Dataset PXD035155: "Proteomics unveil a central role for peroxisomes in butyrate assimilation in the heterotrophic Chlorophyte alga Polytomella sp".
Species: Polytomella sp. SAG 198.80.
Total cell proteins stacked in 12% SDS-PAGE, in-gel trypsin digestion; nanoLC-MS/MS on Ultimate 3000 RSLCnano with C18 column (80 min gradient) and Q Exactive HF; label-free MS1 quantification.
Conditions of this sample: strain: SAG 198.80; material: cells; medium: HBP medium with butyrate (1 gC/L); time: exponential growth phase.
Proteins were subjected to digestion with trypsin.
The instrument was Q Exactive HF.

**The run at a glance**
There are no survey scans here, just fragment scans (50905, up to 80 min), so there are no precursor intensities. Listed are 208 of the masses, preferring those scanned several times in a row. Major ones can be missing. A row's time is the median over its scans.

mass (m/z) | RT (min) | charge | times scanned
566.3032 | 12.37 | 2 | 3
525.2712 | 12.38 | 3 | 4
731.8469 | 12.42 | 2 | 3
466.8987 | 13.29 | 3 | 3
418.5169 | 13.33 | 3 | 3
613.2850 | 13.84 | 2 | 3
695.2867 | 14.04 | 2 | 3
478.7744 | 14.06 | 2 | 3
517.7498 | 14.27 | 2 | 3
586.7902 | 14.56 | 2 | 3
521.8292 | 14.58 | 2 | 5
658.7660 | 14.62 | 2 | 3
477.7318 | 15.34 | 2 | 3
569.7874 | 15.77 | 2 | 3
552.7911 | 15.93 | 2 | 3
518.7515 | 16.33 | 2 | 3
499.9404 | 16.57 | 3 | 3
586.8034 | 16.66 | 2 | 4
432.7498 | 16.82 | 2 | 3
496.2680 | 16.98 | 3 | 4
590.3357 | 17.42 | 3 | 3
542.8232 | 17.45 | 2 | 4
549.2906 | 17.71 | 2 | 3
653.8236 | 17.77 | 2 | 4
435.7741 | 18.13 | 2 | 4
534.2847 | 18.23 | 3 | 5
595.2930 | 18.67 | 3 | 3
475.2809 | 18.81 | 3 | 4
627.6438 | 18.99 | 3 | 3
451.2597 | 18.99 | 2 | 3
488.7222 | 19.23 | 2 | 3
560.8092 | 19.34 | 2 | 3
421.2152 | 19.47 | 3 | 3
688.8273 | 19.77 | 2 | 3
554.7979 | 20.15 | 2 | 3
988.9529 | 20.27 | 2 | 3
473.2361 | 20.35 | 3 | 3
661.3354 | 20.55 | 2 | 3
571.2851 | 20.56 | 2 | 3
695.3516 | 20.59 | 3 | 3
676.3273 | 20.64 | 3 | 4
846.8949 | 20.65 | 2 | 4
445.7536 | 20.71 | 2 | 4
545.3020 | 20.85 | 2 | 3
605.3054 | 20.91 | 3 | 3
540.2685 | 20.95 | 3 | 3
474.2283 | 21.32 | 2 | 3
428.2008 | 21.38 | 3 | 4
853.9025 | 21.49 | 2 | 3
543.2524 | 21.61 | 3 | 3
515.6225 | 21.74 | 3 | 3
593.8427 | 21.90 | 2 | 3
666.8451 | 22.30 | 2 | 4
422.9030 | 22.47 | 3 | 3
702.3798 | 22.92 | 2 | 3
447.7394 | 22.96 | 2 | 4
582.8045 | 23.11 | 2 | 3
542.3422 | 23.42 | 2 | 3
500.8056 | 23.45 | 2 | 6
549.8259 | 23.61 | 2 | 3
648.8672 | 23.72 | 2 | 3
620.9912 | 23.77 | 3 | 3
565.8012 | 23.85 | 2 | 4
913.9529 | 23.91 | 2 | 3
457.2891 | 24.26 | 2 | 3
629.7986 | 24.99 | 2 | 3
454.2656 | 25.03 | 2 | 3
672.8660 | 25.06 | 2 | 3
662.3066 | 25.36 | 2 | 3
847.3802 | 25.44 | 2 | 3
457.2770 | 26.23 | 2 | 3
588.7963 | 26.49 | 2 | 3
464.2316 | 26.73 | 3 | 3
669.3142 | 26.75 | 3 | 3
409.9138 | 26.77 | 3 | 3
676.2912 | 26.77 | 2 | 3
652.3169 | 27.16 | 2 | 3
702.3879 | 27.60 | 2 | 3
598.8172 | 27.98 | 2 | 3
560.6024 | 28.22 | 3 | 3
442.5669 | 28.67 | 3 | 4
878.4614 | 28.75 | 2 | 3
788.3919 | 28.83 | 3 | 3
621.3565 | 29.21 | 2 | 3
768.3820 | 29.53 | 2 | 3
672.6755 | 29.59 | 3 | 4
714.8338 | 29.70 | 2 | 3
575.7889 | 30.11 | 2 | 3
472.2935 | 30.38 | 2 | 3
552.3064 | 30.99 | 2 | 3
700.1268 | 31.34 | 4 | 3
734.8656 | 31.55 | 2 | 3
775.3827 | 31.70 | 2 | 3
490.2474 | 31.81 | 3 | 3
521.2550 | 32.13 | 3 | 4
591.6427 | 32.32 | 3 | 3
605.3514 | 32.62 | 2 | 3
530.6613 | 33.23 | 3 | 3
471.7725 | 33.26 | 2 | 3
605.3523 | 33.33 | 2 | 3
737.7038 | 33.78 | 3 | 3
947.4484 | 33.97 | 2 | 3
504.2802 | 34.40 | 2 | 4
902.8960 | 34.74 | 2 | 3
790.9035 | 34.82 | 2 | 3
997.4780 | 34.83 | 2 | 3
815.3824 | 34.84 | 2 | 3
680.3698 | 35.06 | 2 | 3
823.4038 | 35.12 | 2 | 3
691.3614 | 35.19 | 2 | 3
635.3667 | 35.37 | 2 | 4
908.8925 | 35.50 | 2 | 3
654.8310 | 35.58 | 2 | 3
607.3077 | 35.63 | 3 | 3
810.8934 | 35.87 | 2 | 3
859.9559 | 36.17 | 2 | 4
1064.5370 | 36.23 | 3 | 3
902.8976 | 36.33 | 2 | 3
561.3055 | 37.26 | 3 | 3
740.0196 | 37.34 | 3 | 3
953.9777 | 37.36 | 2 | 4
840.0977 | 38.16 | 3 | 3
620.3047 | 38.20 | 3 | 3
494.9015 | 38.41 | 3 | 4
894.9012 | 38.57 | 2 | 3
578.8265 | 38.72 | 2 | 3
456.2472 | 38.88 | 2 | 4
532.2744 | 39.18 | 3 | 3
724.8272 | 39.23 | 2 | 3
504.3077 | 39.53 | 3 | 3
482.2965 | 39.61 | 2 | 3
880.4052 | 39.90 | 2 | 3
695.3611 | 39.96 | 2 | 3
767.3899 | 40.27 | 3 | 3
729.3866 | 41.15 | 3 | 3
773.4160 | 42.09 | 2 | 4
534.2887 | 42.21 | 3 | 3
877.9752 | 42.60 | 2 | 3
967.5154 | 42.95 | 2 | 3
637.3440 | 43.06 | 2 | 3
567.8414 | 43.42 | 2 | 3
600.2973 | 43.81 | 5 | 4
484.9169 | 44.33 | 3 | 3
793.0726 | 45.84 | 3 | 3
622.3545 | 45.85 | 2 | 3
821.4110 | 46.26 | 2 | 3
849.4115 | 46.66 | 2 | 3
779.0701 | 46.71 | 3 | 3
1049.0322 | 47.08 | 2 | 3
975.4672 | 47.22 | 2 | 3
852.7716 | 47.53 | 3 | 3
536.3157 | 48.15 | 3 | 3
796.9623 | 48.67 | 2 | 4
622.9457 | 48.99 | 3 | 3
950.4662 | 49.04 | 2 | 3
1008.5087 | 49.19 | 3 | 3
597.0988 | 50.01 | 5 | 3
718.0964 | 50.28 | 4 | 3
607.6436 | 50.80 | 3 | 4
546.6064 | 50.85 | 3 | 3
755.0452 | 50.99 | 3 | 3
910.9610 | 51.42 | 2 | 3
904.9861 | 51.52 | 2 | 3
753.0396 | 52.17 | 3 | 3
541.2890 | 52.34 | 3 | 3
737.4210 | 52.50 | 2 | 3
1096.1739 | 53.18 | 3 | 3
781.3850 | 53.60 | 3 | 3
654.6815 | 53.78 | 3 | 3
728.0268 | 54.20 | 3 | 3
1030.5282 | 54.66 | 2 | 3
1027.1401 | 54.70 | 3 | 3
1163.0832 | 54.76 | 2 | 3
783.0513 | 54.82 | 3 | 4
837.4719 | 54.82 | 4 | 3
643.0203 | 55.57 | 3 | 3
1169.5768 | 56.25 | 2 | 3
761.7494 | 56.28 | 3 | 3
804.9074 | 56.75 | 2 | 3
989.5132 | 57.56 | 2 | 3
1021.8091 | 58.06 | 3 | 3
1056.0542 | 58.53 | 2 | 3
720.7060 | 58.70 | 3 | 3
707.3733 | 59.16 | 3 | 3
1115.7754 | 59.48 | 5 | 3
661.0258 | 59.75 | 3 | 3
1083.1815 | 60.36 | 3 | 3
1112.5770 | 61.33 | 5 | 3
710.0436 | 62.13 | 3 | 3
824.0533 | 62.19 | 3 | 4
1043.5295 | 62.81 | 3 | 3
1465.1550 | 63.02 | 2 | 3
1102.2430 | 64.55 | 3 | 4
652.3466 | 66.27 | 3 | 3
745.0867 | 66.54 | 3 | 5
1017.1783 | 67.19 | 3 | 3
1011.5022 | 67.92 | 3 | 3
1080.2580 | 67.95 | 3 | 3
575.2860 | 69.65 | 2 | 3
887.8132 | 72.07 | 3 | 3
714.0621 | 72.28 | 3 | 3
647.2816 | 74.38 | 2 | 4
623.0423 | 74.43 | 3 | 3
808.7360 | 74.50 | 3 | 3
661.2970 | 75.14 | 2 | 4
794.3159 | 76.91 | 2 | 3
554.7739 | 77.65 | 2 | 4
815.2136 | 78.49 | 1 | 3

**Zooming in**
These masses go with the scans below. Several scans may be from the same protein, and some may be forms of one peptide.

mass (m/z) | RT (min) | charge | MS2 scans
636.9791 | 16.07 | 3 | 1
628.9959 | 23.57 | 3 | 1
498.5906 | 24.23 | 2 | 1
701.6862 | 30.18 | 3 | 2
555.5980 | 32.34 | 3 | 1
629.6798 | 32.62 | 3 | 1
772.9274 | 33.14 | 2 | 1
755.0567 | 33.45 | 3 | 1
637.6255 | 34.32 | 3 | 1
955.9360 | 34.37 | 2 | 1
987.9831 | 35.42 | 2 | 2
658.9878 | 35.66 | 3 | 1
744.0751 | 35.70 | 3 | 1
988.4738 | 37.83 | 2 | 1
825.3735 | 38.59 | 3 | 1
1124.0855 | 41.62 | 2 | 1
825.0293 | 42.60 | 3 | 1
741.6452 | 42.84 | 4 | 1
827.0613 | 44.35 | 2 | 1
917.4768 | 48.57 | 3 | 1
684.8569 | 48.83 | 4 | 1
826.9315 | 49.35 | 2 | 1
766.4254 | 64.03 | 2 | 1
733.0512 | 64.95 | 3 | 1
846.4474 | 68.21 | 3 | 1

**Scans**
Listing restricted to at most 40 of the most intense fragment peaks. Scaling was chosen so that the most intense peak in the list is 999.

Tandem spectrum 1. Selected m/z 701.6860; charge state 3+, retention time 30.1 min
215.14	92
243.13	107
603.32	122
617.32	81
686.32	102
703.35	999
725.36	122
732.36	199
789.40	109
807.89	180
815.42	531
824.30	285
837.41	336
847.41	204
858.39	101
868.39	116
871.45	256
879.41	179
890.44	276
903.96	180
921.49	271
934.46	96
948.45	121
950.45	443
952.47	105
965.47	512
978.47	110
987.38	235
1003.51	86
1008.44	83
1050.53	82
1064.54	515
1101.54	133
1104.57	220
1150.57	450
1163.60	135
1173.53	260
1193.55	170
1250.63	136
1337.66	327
Top candidate: IEFVYNSSVVQAYGNERK [99%]
Source protein: Thioredoxin reductase (PPAR00522_LOCUS14287, A0A7S0V3V0, Polytomella parva)
Fragment annotation: 215.14 (a2+), 243.13 (b2+), 603.32 (y5+), 807.89 (y14++), 837.41 (y7+), 948.45 (y8-NH3+), 965.47 (y8+), 1064.54 (y9+), 1163.60 (y10+), 1250.63 (y11+), 1337.66 (b12+)

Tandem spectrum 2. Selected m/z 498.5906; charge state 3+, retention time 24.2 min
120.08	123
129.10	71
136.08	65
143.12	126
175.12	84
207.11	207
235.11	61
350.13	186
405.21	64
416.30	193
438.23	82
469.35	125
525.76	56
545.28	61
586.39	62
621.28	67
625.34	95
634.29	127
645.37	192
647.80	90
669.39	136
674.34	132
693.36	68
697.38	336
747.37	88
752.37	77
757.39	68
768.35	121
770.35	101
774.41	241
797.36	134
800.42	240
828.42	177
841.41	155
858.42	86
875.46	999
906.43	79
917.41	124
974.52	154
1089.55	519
Top candidate: GLSFDVTENDIRK [99%]
Source protein: RRM domain-containing protein (PPAR00522_LOCUS14983, A0A7S0V9I8, Polytomella parva)
Fragment annotation: 120.08 (immonium F), 129.10 (y1-H2O+), 143.12 (a2+), 207.11 (internal SF-CO), 235.11 (internal SF), 350.13 (internal SFD), 405.21 (b4+), 416.30 (y3+), 438.23 (y7++), 545.28 (y9++), 645.37 (y5+), 757.39 (y6-NH3+), 774.41 (y6+), 858.42 (y7-NH3+), 875.46 (y7+), 974.52 (y8+), 1089.55 (y9+)

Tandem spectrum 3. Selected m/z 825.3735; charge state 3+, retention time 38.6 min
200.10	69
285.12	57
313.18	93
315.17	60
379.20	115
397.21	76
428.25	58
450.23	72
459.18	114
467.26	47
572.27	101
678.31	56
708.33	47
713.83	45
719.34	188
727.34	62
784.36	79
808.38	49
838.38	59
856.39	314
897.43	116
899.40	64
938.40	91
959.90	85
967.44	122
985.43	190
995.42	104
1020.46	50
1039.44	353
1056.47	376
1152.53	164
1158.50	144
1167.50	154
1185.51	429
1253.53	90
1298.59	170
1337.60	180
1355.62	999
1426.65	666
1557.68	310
Top candidate: QAITAAGSGC[+57.0215]MAGLEAEHFISSHE [99%]
Source protein: Thioredoxin reductase (PPAR00522_LOCUS14287, A0A7S0V3V0, Polytomella parva)
Fragment annotation: 200.10 (b2+), 285.12 (y2+), 313.18 (b3+), 397.21 (b4-NH3+), 459.18 (y4+), 467.26 (b5-H2O+), 572.27 (y5+), 678.31 (y12++), 713.83 (y13++), 719.34 (y6+), 838.38 (y7-H2O+), 856.39 (y7+), 899.40 (b10-H2O+), 959.90 (y18++), 967.44 (y8-H2O+), 985.43 (y8+), 995.42 (y19++), 1056.47 (y9+), 1158.50 (b13-H2O+), 1167.50 (y10-H2O+), 1185.51 (y10+), 1298.59 (y11+), 1337.60 (y12-H2O+), 1355.62 (y12+), 1426.65 (y13+), 1557.68 (y14+)

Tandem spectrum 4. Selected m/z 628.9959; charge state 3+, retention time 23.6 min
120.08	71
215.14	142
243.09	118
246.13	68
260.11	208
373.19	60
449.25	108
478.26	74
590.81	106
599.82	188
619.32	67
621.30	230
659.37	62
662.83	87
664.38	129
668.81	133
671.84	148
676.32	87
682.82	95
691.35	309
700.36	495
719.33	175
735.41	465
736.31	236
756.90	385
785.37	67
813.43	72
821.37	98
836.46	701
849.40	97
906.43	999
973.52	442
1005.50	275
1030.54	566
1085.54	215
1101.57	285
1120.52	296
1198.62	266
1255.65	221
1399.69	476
Top candidate: VC[+57.0215]IIGSGPAGHTAAIYAAR [99%]
Source protein: Thioredoxin reductase (PPAR00522_LOCUS14287, A0A7S0V3V0, Polytomella parva)
Fragment annotation: 260.11 (b2+), 373.19 (b3+), 478.26 (y9-H2O++), 590.81 (y12-H2O++), 599.82 (y12++), 619.32 (y13-H2O++), 662.83 (y14-H2O++), 664.38 (y6+), 671.84 (y14++), 691.35 (y15-H2O++), 700.36 (y15++), 735.41 (y7+), 756.90 (y16++), 813.43 (y17++), 836.46 (y8+), 973.52 (y9+), 1030.54 (y10+), 1101.57 (y11+), 1198.62 (y12+), 1255.65 (y13+), 1399.69 (y15+)

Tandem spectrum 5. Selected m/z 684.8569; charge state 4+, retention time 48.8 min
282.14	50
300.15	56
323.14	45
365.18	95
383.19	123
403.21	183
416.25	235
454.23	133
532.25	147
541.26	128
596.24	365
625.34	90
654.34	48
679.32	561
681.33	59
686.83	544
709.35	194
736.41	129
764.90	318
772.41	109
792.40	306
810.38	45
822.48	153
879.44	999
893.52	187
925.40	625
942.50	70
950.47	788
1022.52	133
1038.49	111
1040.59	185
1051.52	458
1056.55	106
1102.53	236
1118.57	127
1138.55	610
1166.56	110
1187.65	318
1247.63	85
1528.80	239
Top candidate: NHASGEITDLQVNGLFFAIGHVPATK [90%]
Source protein: Thioredoxin reductase (PPAR00522_LOCUS14287, A0A7S0V3V0, Polytomella parva)
Fragment annotation: 282.14 (internal GEI-H2O), 300.15 (internal GEI), 323.14 (b3+), 416.25 (y4+), 596.24 (b6+), 681.33 (b13-H2O++), 736.41 (y14++), 810.38 (b8+), 822.48 (y8+), 893.52 (y9+), 925.40 (b9+), 1038.49 (b10+), 1040.59 (y10+), 1102.53 (b21-H2O++), 1166.56 (b11+), 1187.65 (y11+)

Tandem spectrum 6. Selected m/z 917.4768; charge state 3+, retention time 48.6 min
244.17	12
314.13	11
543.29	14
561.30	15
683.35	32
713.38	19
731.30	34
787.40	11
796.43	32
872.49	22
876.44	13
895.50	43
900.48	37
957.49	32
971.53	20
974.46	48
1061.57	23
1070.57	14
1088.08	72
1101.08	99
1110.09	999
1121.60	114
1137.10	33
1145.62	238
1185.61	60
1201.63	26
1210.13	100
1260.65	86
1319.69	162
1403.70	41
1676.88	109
Top candidate: ETTEAPTTSRPFIPTPEVLFYPTR [90%]
Source protein: RCC1-like domain-containing protein (PPAR00522_LOCUS16651, A0A7S0VH72, Polytomella parva)
Fragment annotation: 314.13 (b3-H2O+), 543.29 (internal PTTSR), 561.30 (y9++), 683.35 (y5+), 796.43 (y6+), 895.50 (y7+), 1061.57 (y18++), 1101.08 (y19-H2O++), 1110.09 (y19++), 1121.60 (y9+), 1137.10 (y20-NH3++), 1145.62 (y20++), 1201.63 (y21-NH3++), 1210.13 (y21++), 1260.65 (y22++), 1319.69 (y11+), 1676.88 (y14+)

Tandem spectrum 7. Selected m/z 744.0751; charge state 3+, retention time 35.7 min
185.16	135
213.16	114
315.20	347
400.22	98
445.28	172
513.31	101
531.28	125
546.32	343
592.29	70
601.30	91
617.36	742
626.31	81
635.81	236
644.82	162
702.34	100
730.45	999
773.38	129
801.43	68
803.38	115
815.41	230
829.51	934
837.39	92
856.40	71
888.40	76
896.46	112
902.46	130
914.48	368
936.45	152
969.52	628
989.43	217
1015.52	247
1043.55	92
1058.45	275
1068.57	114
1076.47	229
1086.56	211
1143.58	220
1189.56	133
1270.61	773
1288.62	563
Top candidate: VLTDEKEVTADSIVIATGAVAK [99%]
Source protein: Thioredoxin reductase (PPAR00522_LOCUS14287, A0A7S0V3V0, Polytomella parva)
Fragment annotation: 185.16 (a2+), 213.16 (b2+), 445.28 (y5+), 546.32 (y6+), 592.29 (b11-H2O++), 601.30 (b11++), 617.36 (y7+), 635.81 (b12-H2O++), 644.82 (b12++), 730.45 (y8+), 815.41 (b7+), 829.51 (y9+), 896.46 (b8-H2O+), 914.48 (b8+), 1015.52 (b9+), 1086.56 (b10+), 1270.61 (b12-H2O+), 1288.62 (b12+)

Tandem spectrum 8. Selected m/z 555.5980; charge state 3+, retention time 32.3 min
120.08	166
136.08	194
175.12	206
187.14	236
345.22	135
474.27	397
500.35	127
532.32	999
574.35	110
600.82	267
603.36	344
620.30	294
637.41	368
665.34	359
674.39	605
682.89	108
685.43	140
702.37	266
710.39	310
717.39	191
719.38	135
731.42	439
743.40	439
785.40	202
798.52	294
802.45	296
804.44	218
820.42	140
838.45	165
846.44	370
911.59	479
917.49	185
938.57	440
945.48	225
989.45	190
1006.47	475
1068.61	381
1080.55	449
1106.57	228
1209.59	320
Top candidate: GISAC[+57.0215]AVC[+57.0215]DGAAPIFR [90%]
Source protein: Thioredoxin reductase (PPAR00522_LOCUS14287, A0A7S0V3V0, Polytomella parva)
Fragment annotation: 120.08 (immonium F), 175.12 (y1+), 532.32 (y4+), 603.36 (y5+), 674.39 (y6+), 731.42 (y7+), 846.44 (y8+), 989.45 (y9-NH3+), 1006.47 (y9+)

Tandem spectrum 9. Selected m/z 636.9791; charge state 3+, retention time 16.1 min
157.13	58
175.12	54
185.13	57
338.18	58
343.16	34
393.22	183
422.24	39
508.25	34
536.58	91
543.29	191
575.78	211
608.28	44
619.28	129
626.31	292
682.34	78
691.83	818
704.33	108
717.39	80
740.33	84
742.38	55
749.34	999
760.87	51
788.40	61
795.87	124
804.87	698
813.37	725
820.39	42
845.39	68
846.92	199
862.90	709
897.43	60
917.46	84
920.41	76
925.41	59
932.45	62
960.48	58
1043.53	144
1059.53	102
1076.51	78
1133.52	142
Top candidate: AIVQDMTGGSSYRPPSSR [90%]
Source protein: RRM domain-containing protein (PPAR00522_LOCUS14983, A0A7S0V9I8, Polytomella parva)
Fragment annotation: 157.13 (a2+), 175.12 (y1+), 185.13 (b2+), 343.16 (internal VQD), 543.29 (y5+), 575.78 (y11++), 626.31 (y12++), 691.83 (y13++), 749.34 (y14++), 813.37 (y15++), 862.90 (y16++), 1076.51 (y10-NH3+)

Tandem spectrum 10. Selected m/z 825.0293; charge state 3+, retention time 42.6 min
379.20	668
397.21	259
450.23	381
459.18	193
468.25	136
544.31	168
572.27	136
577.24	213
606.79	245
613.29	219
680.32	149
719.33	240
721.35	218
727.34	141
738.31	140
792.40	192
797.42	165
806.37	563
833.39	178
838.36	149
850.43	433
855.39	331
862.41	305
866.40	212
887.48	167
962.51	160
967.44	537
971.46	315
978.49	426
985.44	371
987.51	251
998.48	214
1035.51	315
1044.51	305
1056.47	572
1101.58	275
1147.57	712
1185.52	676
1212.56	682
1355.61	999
Against scan 3, this peptide measures about 1.03 Da lighter. The peaks in common include scan 3's y4+, y5+, y6+, y8+, y9+, y10+ and y12+.
Top candidate: [-17.0265]-QAITAAGSGC[+57.0215]M[+15.9949]AGLEAEHFISSHE [90%]
Source protein: Thioredoxin reductase (PPAR00522_LOCUS14287, A0A7S0V3V0, Polytomella parva)
Fragment annotation: 379.20 (b4-H2O+), 397.21 (b4+), 450.23 (b5-H2O+), 459.18 (y4+), 468.25 (b5+), 572.27 (y5+), 719.33 (y6+), 985.44 (y8+), 1056.47 (y9+), 1185.52 (y10+), 1355.61 (y12+)

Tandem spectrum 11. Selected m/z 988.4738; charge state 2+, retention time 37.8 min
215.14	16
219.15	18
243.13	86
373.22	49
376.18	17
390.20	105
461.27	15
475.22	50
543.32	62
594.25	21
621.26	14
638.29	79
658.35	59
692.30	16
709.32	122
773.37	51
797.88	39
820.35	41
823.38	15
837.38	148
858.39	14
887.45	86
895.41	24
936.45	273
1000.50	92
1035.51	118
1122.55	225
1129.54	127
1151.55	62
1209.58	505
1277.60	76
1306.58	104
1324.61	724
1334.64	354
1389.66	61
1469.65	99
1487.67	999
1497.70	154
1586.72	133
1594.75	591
Top candidate: IEFVYN[+0.9840]SSVVQAYGNER [99%]
Source protein: Thioredoxin reductase (PPAR00522_LOCUS14287, A0A7S0V3V0, Polytomella parva)
Fragment annotation: 215.14 (a2+), 243.13 (b2+), 376.18 (internal EFV), 390.20 (b3+), 475.22 (y4+), 621.26 (y5-NH3+), 638.29 (y5+), 692.30 (y6-NH3+), 709.32 (y6+), 820.35 (y7-NH3+), 837.38 (y7+), 858.39 (y15-H2O++), 936.45 (y8+), 1035.51 (y9+), 1122.55 (y10+), 1209.58 (y11+), 1324.61 (y12+), 1469.65 (y13-H2O+), 1487.67 (y13+), 1586.72 (y14+)

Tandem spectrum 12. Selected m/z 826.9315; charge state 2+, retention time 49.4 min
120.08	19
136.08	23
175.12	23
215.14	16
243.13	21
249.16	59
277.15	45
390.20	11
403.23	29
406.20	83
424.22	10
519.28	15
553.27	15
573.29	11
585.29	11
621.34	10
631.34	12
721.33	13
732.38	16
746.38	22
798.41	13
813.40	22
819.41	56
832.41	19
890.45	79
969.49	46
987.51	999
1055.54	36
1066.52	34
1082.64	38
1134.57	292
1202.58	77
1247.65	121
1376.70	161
Top candidate: YIELFPASTIDIDR [99%]
Source protein: RRM domain-containing protein (PPAR00522_LOCUS14983, A0A7S0V9I8, Polytomella parva)
Fragment annotation: 120.08 (immonium F), 136.08 (immonium Y), 175.12 (y1+), 215.14 (internal TI), 243.13 (internal IE), 249.16 (a2+), 277.15 (b2+), 390.20 (internal ELF), 403.23 (y3+), 406.20 (b3+), 519.28 (b4+), 585.29 (internal PASTID), 631.34 (y5+), 732.38 (y6+), 819.41 (y7+), 890.45 (y8+), 969.49 (y9-H2O+), 987.51 (y9+), 1134.57 (y10+), 1247.65 (y11+), 1376.70 (y12+)

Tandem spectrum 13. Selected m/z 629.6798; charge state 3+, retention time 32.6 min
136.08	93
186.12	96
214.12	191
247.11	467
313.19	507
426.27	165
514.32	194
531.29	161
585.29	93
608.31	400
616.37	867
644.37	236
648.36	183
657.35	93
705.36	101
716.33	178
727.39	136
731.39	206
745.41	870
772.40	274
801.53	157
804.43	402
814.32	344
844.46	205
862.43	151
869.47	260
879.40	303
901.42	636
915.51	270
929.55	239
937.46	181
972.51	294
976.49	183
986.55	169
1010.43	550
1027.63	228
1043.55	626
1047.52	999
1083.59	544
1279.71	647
Top candidate: SANVVHPVPAAVEGLEGLK [90%]
Source protein: RCC1-like domain-containing protein (PPAR00522_LOCUS16651, A0A7S0VH72, Polytomella parva)
Fragment annotation: 186.12 (internal NV-CO), 214.12 (internal NV), 313.19 (internal NVV), 608.31 (b6+), 616.37 (y6+), 705.36 (b7+), 727.39 (y7-H2O+), 745.41 (y7+), 804.43 (b8+), 844.46 (y8+), 915.51 (y9+), 972.51 (b10+), 986.55 (y10+), 1043.55 (b11+), 1083.59 (y11+), 1279.71 (y13+)

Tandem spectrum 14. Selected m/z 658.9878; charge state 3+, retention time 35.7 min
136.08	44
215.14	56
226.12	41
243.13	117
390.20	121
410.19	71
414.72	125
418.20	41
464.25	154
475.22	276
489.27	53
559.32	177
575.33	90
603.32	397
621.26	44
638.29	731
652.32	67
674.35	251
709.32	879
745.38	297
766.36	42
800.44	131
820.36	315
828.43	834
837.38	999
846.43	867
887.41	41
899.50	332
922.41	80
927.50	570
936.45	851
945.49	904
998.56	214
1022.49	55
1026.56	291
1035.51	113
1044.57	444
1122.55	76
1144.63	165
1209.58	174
Compared with scan 11, this peptide measures about 0.99 Da lighter. Recurring here: that scan's y4+, y5+, y6+, y7+, y8+, y9+, y10+ and y11+.
Top candidate: IEFVYNSSVVQAYGNER [99%]
Source protein: Thioredoxin reductase (PPAR00522_LOCUS14287, A0A7S0V3V0, Polytomella parva)
Fragment annotation: 136.08 (immonium Y), 215.14 (a2+), 243.13 (b2+), 390.20 (b3+), 410.19 (y7-H2O++), 418.20 (y3+), 475.22 (y4+), 489.27 (b4+), 621.26 (y5-NH3+), 638.29 (y5+), 709.32 (y6+), 820.36 (y7-NH3+), 837.38 (y7+), 936.45 (y8+), 1022.49 (b9-NH3+), 1035.51 (y9+), 1122.55 (y10+), 1209.58 (y11+)

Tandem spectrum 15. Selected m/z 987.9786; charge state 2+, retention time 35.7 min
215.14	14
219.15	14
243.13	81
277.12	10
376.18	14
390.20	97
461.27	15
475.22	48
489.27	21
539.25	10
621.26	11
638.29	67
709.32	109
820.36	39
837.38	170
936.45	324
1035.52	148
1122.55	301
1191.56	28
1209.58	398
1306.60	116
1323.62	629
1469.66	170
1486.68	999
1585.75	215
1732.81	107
The same neutral mass as scan 14, at another charge and at about the same time. Shared peaks include scan 14's y4+, y5+, y6+, y7+, y8+, y9+, y10+ and y11+.
Top candidate: IEFVYNSSVVQAYGNER [99%]
Source protein: Thioredoxin reductase (PPAR00522_LOCUS14287, A0A7S0V3V0, Polytomella parva)
Fragment annotation: 215.14 (a2+), 243.13 (b2+), 277.12 (internal EF), 376.18 (internal EFV), 390.20 (b3+), 461.27 (a4+), 475.22 (y4+), 489.27 (b4+), 539.25 (internal EFVY), 621.26 (y5-NH3+), 638.29 (y5+), 709.32 (y6+), 820.36 (y7-NH3+), 837.38 (y7+), 936.45 (y8+), 1035.52 (y9+), 1122.55 (y10+), 1191.56 (y11-H2O+), 1209.58 (y11+), 1306.60 (y12-NH3+), 1323.62 (y12+), 1469.66 (y13-NH3+), 1486.68 (y13+), 1585.75 (y14+), 1732.81 (y15+)

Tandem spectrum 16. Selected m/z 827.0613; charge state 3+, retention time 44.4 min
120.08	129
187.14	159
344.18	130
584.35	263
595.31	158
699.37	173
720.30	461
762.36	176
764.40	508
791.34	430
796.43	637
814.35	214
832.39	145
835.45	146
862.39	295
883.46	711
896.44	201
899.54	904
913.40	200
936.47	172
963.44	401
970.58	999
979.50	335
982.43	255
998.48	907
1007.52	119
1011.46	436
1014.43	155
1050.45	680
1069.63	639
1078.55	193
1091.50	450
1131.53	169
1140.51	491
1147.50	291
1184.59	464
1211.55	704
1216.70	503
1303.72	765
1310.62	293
Top candidate: GHGSFVNDVSFFSVDSPDGAPLAR with an M+1 precursor [90%]
Source protein: WD40 repeat-containing protein SMU1 (PPAR00522_LOCUS22312, A0A7S0VM30, Polytomella parva)
Fragment annotation: 120.08 (immonium F), 584.35 (y6+), 699.37 (y7+), 796.43 (y8+), 814.35 (b8+), 883.46 (y9+), 913.40 (b9+), 982.43 (b10-H2O+), 998.48 (y10+), 1147.50 (b11+), 1184.59 (y12+)

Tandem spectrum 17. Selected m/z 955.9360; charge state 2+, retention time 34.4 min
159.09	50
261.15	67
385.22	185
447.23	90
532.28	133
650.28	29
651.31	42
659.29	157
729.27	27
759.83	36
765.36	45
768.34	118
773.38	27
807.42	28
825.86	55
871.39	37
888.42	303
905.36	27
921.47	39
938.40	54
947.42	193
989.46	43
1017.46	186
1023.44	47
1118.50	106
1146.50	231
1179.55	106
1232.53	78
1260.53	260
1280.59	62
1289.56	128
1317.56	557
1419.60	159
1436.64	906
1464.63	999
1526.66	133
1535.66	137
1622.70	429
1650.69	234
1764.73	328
Top candidate: RLDFPGSDEENGFWNK [99%]
Source protein: Thioredoxin reductase (PPAR00522_LOCUS14287, A0A7S0V3V0, Polytomella parva)
Fragment annotation: 159.09 (immonium W), 261.15 (y2+), 385.22 (b3+), 447.23 (y3+), 532.28 (b4+), 650.28 (b12-H2O++), 651.31 (y5+), 659.29 (b12++), 765.36 (y6+), 773.38 (b7+), 825.86 (b14++), 871.39 (b8-NH3+), 888.42 (b8+), 947.42 (precursor-NH3++), 989.46 (a9+), 1017.46 (b9+), 1023.44 (y8+), 1118.50 (a10+), 1146.50 (b10+), 1260.53 (b11+), 1289.56 (a12+), 1317.56 (b12+), 1436.64 (a13+), 1464.63 (b13+), 1526.66 (y13+), 1650.69 (b14+), 1764.73 (b15+)

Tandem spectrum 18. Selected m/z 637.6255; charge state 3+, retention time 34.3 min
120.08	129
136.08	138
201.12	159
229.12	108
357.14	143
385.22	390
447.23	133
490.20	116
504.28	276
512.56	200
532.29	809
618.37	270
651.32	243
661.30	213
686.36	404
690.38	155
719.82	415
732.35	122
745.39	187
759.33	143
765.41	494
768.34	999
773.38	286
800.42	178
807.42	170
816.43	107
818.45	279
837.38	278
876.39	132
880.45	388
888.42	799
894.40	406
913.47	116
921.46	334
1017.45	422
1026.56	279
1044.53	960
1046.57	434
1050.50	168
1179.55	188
Same neutral mass as scan 17, in a different charge state and at about the same time. Shared peaks include scan 17's b3+, b4+, b7+, b8+, b9+, y3+ and y5+.
Top candidate: RLDFPGSDEENGFWNK [99%]
Source protein: Thioredoxin reductase (PPAR00522_LOCUS14287, A0A7S0V3V0, Polytomella parva)
Fragment annotation: 120.08 (immonium F), 357.14 (internal PGSD), 385.22 (b3+), 447.23 (y3+), 532.29 (b4+), 651.32 (y5+), 686.36 (b6+), 745.39 (a7+), 773.38 (b7+), 876.39 (y7-H2O+), 888.42 (b8+), 894.40 (y7+), 1017.45 (b9+)

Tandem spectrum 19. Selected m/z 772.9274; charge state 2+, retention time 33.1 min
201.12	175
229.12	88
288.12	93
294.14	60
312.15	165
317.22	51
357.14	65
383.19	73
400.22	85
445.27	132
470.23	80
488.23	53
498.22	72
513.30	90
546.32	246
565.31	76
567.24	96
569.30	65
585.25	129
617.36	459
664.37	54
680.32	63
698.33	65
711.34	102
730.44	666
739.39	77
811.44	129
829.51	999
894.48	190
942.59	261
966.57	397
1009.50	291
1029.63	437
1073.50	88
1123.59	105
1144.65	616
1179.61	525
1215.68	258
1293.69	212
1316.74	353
Against scan 7, the neutral mass is about 685.36 Da lighter. The peaks in common include that scan's y5+, y6+, y7+, y8+ and y9+. Shifted by that mass: that scan's b8+ to 229.12 (b2+ here).
Top candidate: EVTADSIVIATGAVAK [99%]
Source protein: Thioredoxin reductase (PPAR00522_LOCUS14287, A0A7S0V3V0, Polytomella parva)
Fragment annotation: 201.12 (a2+), 229.12 (b2+), 288.12 (internal TAD), 312.15 (b3-H2O+), 317.22 (y3+), 383.19 (b4-H2O+), 445.27 (y5+), 498.22 (b5-H2O+), 546.32 (y6+), 585.25 (b6-H2O+), 617.36 (y7+), 698.33 (b7-H2O+), 730.44 (y8+), 829.51 (y9+), 942.59 (y10+), 1029.63 (y11+), 1144.65 (y12+), 1215.68 (y13+), 1316.74 (y14+)

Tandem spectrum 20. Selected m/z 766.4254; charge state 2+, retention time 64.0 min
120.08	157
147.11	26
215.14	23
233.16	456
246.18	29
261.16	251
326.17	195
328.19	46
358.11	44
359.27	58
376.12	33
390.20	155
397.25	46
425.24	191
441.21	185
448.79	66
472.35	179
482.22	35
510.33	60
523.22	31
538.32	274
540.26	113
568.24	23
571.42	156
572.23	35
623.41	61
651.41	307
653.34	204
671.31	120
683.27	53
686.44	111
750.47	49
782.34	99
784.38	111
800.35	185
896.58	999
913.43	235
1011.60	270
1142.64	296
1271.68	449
Top candidate: FLEMDPLDVLLVK [99%]
Source protein: RRM domain-containing protein (PPAR00522_LOCUS14983, A0A7S0V9I8, Polytomella parva)
Fragment annotation: 120.08 (immonium F), 147.11 (y1+), 233.16 (a2+), 246.18 (y2+), 261.16 (b2+), 326.17 (internal DPL), 328.19 (internal LDV), 358.11 (internal EMD-H2O), 359.27 (y3+), 376.12 (internal EMD), 390.20 (b3+), 425.24 (internal PLDV), 448.79 (y8++), 472.35 (y4+), 538.32 (internal PLDVL), 571.42 (y5+), 651.41 (internal PLDVLL), 686.44 (y6+), 896.58 (y8+), 1011.60 (y9+), 1142.64 (y10+), 1271.68 (y11+)

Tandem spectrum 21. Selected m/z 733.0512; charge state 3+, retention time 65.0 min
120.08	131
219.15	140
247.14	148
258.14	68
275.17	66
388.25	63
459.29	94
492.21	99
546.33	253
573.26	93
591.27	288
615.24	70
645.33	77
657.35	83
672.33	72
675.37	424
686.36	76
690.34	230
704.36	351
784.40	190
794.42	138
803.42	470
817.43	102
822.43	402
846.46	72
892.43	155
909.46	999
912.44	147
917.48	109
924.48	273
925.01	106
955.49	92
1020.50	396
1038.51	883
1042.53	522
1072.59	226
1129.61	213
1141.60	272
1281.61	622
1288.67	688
Top candidate: VSGEAFVLLGSVESFESALQK [99%]
Source protein: RRM domain-containing protein (PPAR00522_LOCUS14983, A0A7S0V9I8, Polytomella parva)
Fragment annotation: 120.08 (immonium F), 219.15 (internal FV-CO), 247.14 (internal FV), 258.14 (y2-NH3+), 275.17 (y2+), 388.25 (y3+), 459.29 (y4+), 546.33 (y5+), 573.26 (b6-H2O+), 591.27 (b6+), 657.35 (y6-H2O+), 672.33 (b7-H2O+), 675.37 (y6+), 690.34 (b7+), 803.42 (b8+), 822.43 (y7+), 892.43 (y8-NH3+), 909.46 (y8+), 1020.50 (y9-H2O+), 1038.51 (y9+), 1288.67 (b13+)

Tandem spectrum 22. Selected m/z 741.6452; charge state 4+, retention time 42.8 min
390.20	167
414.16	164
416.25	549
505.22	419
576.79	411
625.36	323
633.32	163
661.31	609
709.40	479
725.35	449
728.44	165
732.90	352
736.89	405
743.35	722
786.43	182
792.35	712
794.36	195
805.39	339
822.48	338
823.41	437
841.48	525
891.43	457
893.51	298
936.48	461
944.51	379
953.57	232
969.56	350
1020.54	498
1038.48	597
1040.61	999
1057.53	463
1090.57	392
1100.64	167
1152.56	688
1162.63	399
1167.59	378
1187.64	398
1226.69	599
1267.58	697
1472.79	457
Relative to scan 5, the neutral mass is about 227.15 Da heavier. Recurring here: that scan's y4+, y8+, y9+, y10+ and y11+. Moved by the same mass: that scan's b6+ to 823.41 (b8+ here), b9+ to 1152.56 (b11+ here).
Top candidate: VKNHASGEITDLQVNGLFFAIGHVPATK [90%]
Source protein: Thioredoxin reductase (PPAR00522_LOCUS14287, A0A7S0V3V0, Polytomella parva)
Fragment annotation: 416.25 (y4+), 576.79 (b11++), 633.32 (b12++), 709.40 (y7+), 805.39 (b8-H2O+), 822.48 (y8+), 823.41 (b8+), 893.51 (y9+), 936.48 (b9+), 1040.61 (y10+), 1152.56 (b11+), 1187.64 (y11+)

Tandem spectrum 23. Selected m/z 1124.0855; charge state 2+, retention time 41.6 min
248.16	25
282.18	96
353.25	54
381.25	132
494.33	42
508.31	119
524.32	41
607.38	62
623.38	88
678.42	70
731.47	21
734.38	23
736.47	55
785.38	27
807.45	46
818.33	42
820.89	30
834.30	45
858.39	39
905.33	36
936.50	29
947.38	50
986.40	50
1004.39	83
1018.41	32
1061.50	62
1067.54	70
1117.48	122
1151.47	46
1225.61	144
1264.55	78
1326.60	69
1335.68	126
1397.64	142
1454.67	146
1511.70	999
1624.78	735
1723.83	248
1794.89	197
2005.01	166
Top candidate: NKPIAVIGGGDSAMEEAVFLTK [99%]
Source protein: Thioredoxin reductase (PPAR00522_LOCUS14287, A0A7S0V3V0, Polytomella parva)
Fragment annotation: 248.16 (y2+), 282.18 (internal PIA), 381.25 (internal PIAV), 494.33 (internal PIAVI), 508.31 (y4+), 524.32 (b5+), 607.38 (y5+), 623.38 (b6+), 678.42 (y6+), 736.47 (b7+), 785.38 (b16++), 807.45 (y7+), 820.89 (b17++), 936.50 (y8+), 1067.54 (y9+), 1225.61 (y11+), 1397.64 (y13+), 1454.67 (y14+), 1511.70 (y15+), 1624.78 (y16+), 1723.83 (y17+), 1794.89 (y18+), 2005.01 (y20+)

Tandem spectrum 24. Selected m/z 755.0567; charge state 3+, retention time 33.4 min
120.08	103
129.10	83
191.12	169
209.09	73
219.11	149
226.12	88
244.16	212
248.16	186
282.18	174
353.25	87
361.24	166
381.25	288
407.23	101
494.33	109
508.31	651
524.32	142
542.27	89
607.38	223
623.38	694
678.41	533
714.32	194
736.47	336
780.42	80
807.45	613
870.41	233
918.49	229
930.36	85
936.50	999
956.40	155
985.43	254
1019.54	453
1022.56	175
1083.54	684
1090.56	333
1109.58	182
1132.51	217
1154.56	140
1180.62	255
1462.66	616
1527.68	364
Against scan 23, the neutral mass is about 15.99 Da heavier. Recurring here: that scan's b6+, b7+, y2+, y4+, y5+, y6+, y7+ and y8+. Moved by the same mass: scan 23's y9+ to 1083.54, y15+ to 1527.68.
Top candidate: NKPIAVIGGGDSAM[+15.9949]EEAVFLTK [98%]
Source protein: Thioredoxin reductase (PPAR00522_LOCUS14287, A0A7S0V3V0, Polytomella parva)
Fragment annotation: 120.08 (immonium F), 129.10 (y1-H2O+), 226.12 (b2-NH3+), 248.16 (y2+), 282.18 (internal PIA), 361.24 (y3+), 381.25 (internal PIAV), 494.33 (internal PIAVI), 508.31 (y4+), 524.32 (b5+), 542.27 (y9++), 607.38 (y5+), 623.38 (b6+), 678.41 (y6+), 736.47 (b7+), 807.45 (y7+), 870.41 (y17++), 918.49 (y8-H2O+), 936.50 (y8+), 1019.54 (y9-CH4SO+), 1022.56 (b11+), 1083.54 (y9+), 1109.58 (b12+), 1154.56 (y10+), 1180.62 (b13+), 1527.68 (y15+)
Apparently also in the isolation window: AFIEGGSHNTNFDGVC[+57.0215]FYPK, 3+, precursor 754.01. Ions: 219.11 (b2+), 244.16 (y2+), 407.23 (y3+), 714.32 (y5+), 985.43 (y8+), 1132.51 (y9+)

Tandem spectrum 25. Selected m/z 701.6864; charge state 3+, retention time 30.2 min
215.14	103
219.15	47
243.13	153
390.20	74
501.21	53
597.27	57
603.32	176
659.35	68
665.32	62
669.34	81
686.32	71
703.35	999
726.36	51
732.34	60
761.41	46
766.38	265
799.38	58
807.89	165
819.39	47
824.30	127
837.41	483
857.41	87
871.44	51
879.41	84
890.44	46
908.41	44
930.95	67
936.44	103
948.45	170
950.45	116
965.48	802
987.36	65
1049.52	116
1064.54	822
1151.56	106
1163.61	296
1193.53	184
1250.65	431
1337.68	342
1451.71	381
Same precursor as scan 1 and at about the same time. Recurring here: that scan's b12+, y5+, y7+, y8+, y9+, y10+, y11+ and y14++.
Top candidate: IEFVYNSSVVQAYGNERK [99%]
Source protein: Thioredoxin reductase (PPAR00522_LOCUS14287, A0A7S0V3V0, Polytomella parva)
Fragment annotation: 215.14 (a2+), 243.13 (b2+), 390.20 (b3+), 603.32 (y5+), 669.34 (y12++), 726.36 (y13++), 766.38 (b6+), 799.38 (y14-NH3++), 807.89 (y14++), 837.41 (y7+), 930.95 (y16++), 948.45 (y8-NH3+), 965.48 (y8+), 1064.54 (y9+), 1163.61 (y10+), 1250.65 (y11+), 1337.68 (b12+), 1451.71 (y13+)

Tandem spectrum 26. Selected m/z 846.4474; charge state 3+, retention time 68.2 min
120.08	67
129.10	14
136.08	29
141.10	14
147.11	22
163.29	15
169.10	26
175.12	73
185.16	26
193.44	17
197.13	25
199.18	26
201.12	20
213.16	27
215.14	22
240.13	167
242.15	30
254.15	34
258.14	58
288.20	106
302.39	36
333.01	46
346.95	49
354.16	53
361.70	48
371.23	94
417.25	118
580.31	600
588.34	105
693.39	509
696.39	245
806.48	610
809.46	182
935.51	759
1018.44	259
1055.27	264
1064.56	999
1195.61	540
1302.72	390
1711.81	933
Top candidate: not identified

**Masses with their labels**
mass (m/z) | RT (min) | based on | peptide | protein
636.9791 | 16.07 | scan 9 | AIVQDMTGGSSYRPPSSR | RRM domain-containing protein (A0A7S0V9I8)
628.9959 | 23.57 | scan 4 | VC[+57.0215]IIGSGPAGHTAAIYAAR | Thioredoxin reductase (A0A7S0V3V0)
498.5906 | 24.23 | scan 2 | GLSFDVTENDIRK | RRM domain-containing protein (A0A7S0V9I8)
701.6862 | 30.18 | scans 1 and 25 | IEFVYNSSVVQAYGNERK | Thioredoxin reductase (A0A7S0V3V0)
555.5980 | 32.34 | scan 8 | GISAC[+57.0215]AVC[+57.0215]DGAAPIFR | Thioredoxin reductase (A0A7S0V3V0)
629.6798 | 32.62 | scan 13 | SANVVHPVPAAVEGLEGLK | RCC1-like domain-containing protein (A0A7S0VH72)
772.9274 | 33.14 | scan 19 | EVTADSIVIATGAVAK | Thioredoxin reductase (A0A7S0V3V0)
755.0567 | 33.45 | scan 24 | NKPIAVIGGGDSAM[+15.9949]EEAVFLTK | Thioredoxin reductase (A0A7S0V3V0)
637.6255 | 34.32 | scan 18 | RLDFPGSDEENGFWNK | Thioredoxin reductase (A0A7S0V3V0)
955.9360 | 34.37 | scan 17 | RLDFPGSDEENGFWNK | Thioredoxin reductase (A0A7S0V3V0)
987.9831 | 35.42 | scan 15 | IEFVYNSSVVQAYGNER | Thioredoxin reductase (A0A7S0V3V0)
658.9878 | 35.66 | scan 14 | IEFVYNSSVVQAYGNER | Thioredoxin reductase (A0A7S0V3V0)
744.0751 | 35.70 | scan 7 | VLTDEKEVTADSIVIATGAVAK | Thioredoxin reductase (A0A7S0V3V0)
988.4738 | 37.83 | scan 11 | IEFVYN[+0.9840]SSVVQAYGNER | Thioredoxin reductase (A0A7S0V3V0)
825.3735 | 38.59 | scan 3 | QAITAAGSGC[+57.0215]MAGLEAEHFISSHE | Thioredoxin reductase (A0A7S0V3V0)
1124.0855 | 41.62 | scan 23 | NKPIAVIGGGDSAMEEAVFLTK | Thioredoxin reductase (A0A7S0V3V0)
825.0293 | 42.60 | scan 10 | [-17.0265]-QAITAAGSGC[+57.0215]M[+15.9949]AGLEAEHFISSHE | Thioredoxin reductase (A0A7S0V3V0)
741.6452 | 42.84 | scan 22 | VKNHASGEITDLQVNGLFFAIGHVPATK | Thioredoxin reductase (A0A7S0V3V0)
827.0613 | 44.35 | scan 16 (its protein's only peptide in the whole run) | GHGSFVNDVSFFSVDSPDGAPLAR with an M+1 precursor | WD40 repeat-containing protein SMU1 (A0A7S0VM30) (rests on one peptide)
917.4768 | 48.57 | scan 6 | ETTEAPTTSRPFIPTPEVLFYPTR | RCC1-like domain-containing protein (A0A7S0VH72)
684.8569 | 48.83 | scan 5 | NHASGEITDLQVNGLFFAIGHVPATK | Thioredoxin reductase (A0A7S0V3V0)
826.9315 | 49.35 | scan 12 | YIELFPASTIDIDR | RRM domain-containing protein (A0A7S0V9I8)
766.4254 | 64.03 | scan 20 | FLEMDPLDVLLVK | RRM domain-containing protein (A0A7S0V9I8)
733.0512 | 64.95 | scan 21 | VSGEAFVLLGSVESFESALQK | RRM domain-containing protein (A0A7S0V9I8)
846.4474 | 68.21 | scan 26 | unassigned | -

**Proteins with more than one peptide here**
- Scans 1, 3, 4, 5, 7, 8, 10, 11, 14, 15, 17, 18, 19, 22, 23, 24 and 25: 11 peptides of Thioredoxin reductase (PPAR00522_LOCUS14287, A0A7S0V3V0, Polytomella parva). These scans cover residues 9-27, 102-177, 207-224, 231-258 and 299-322 of its 322 residues.
- Scans 2, 9, 12, 20 and 21: 5 peptides of RRM domain-containing protein (PPAR00522_LOCUS14983, A0A7S0V9I8, Polytomella parva). These scans cover residues 34-59, 64-84, 107-124 and 246-259 of its 274 residues.
- Scans 6 and 13: 2 peptides of RCC1-like domain-containing protein (PPAR00522_LOCUS16651, A0A7S0VH72, Polytomella parva). These scans cover residues 46-69 and 175-193 of its 306 residues.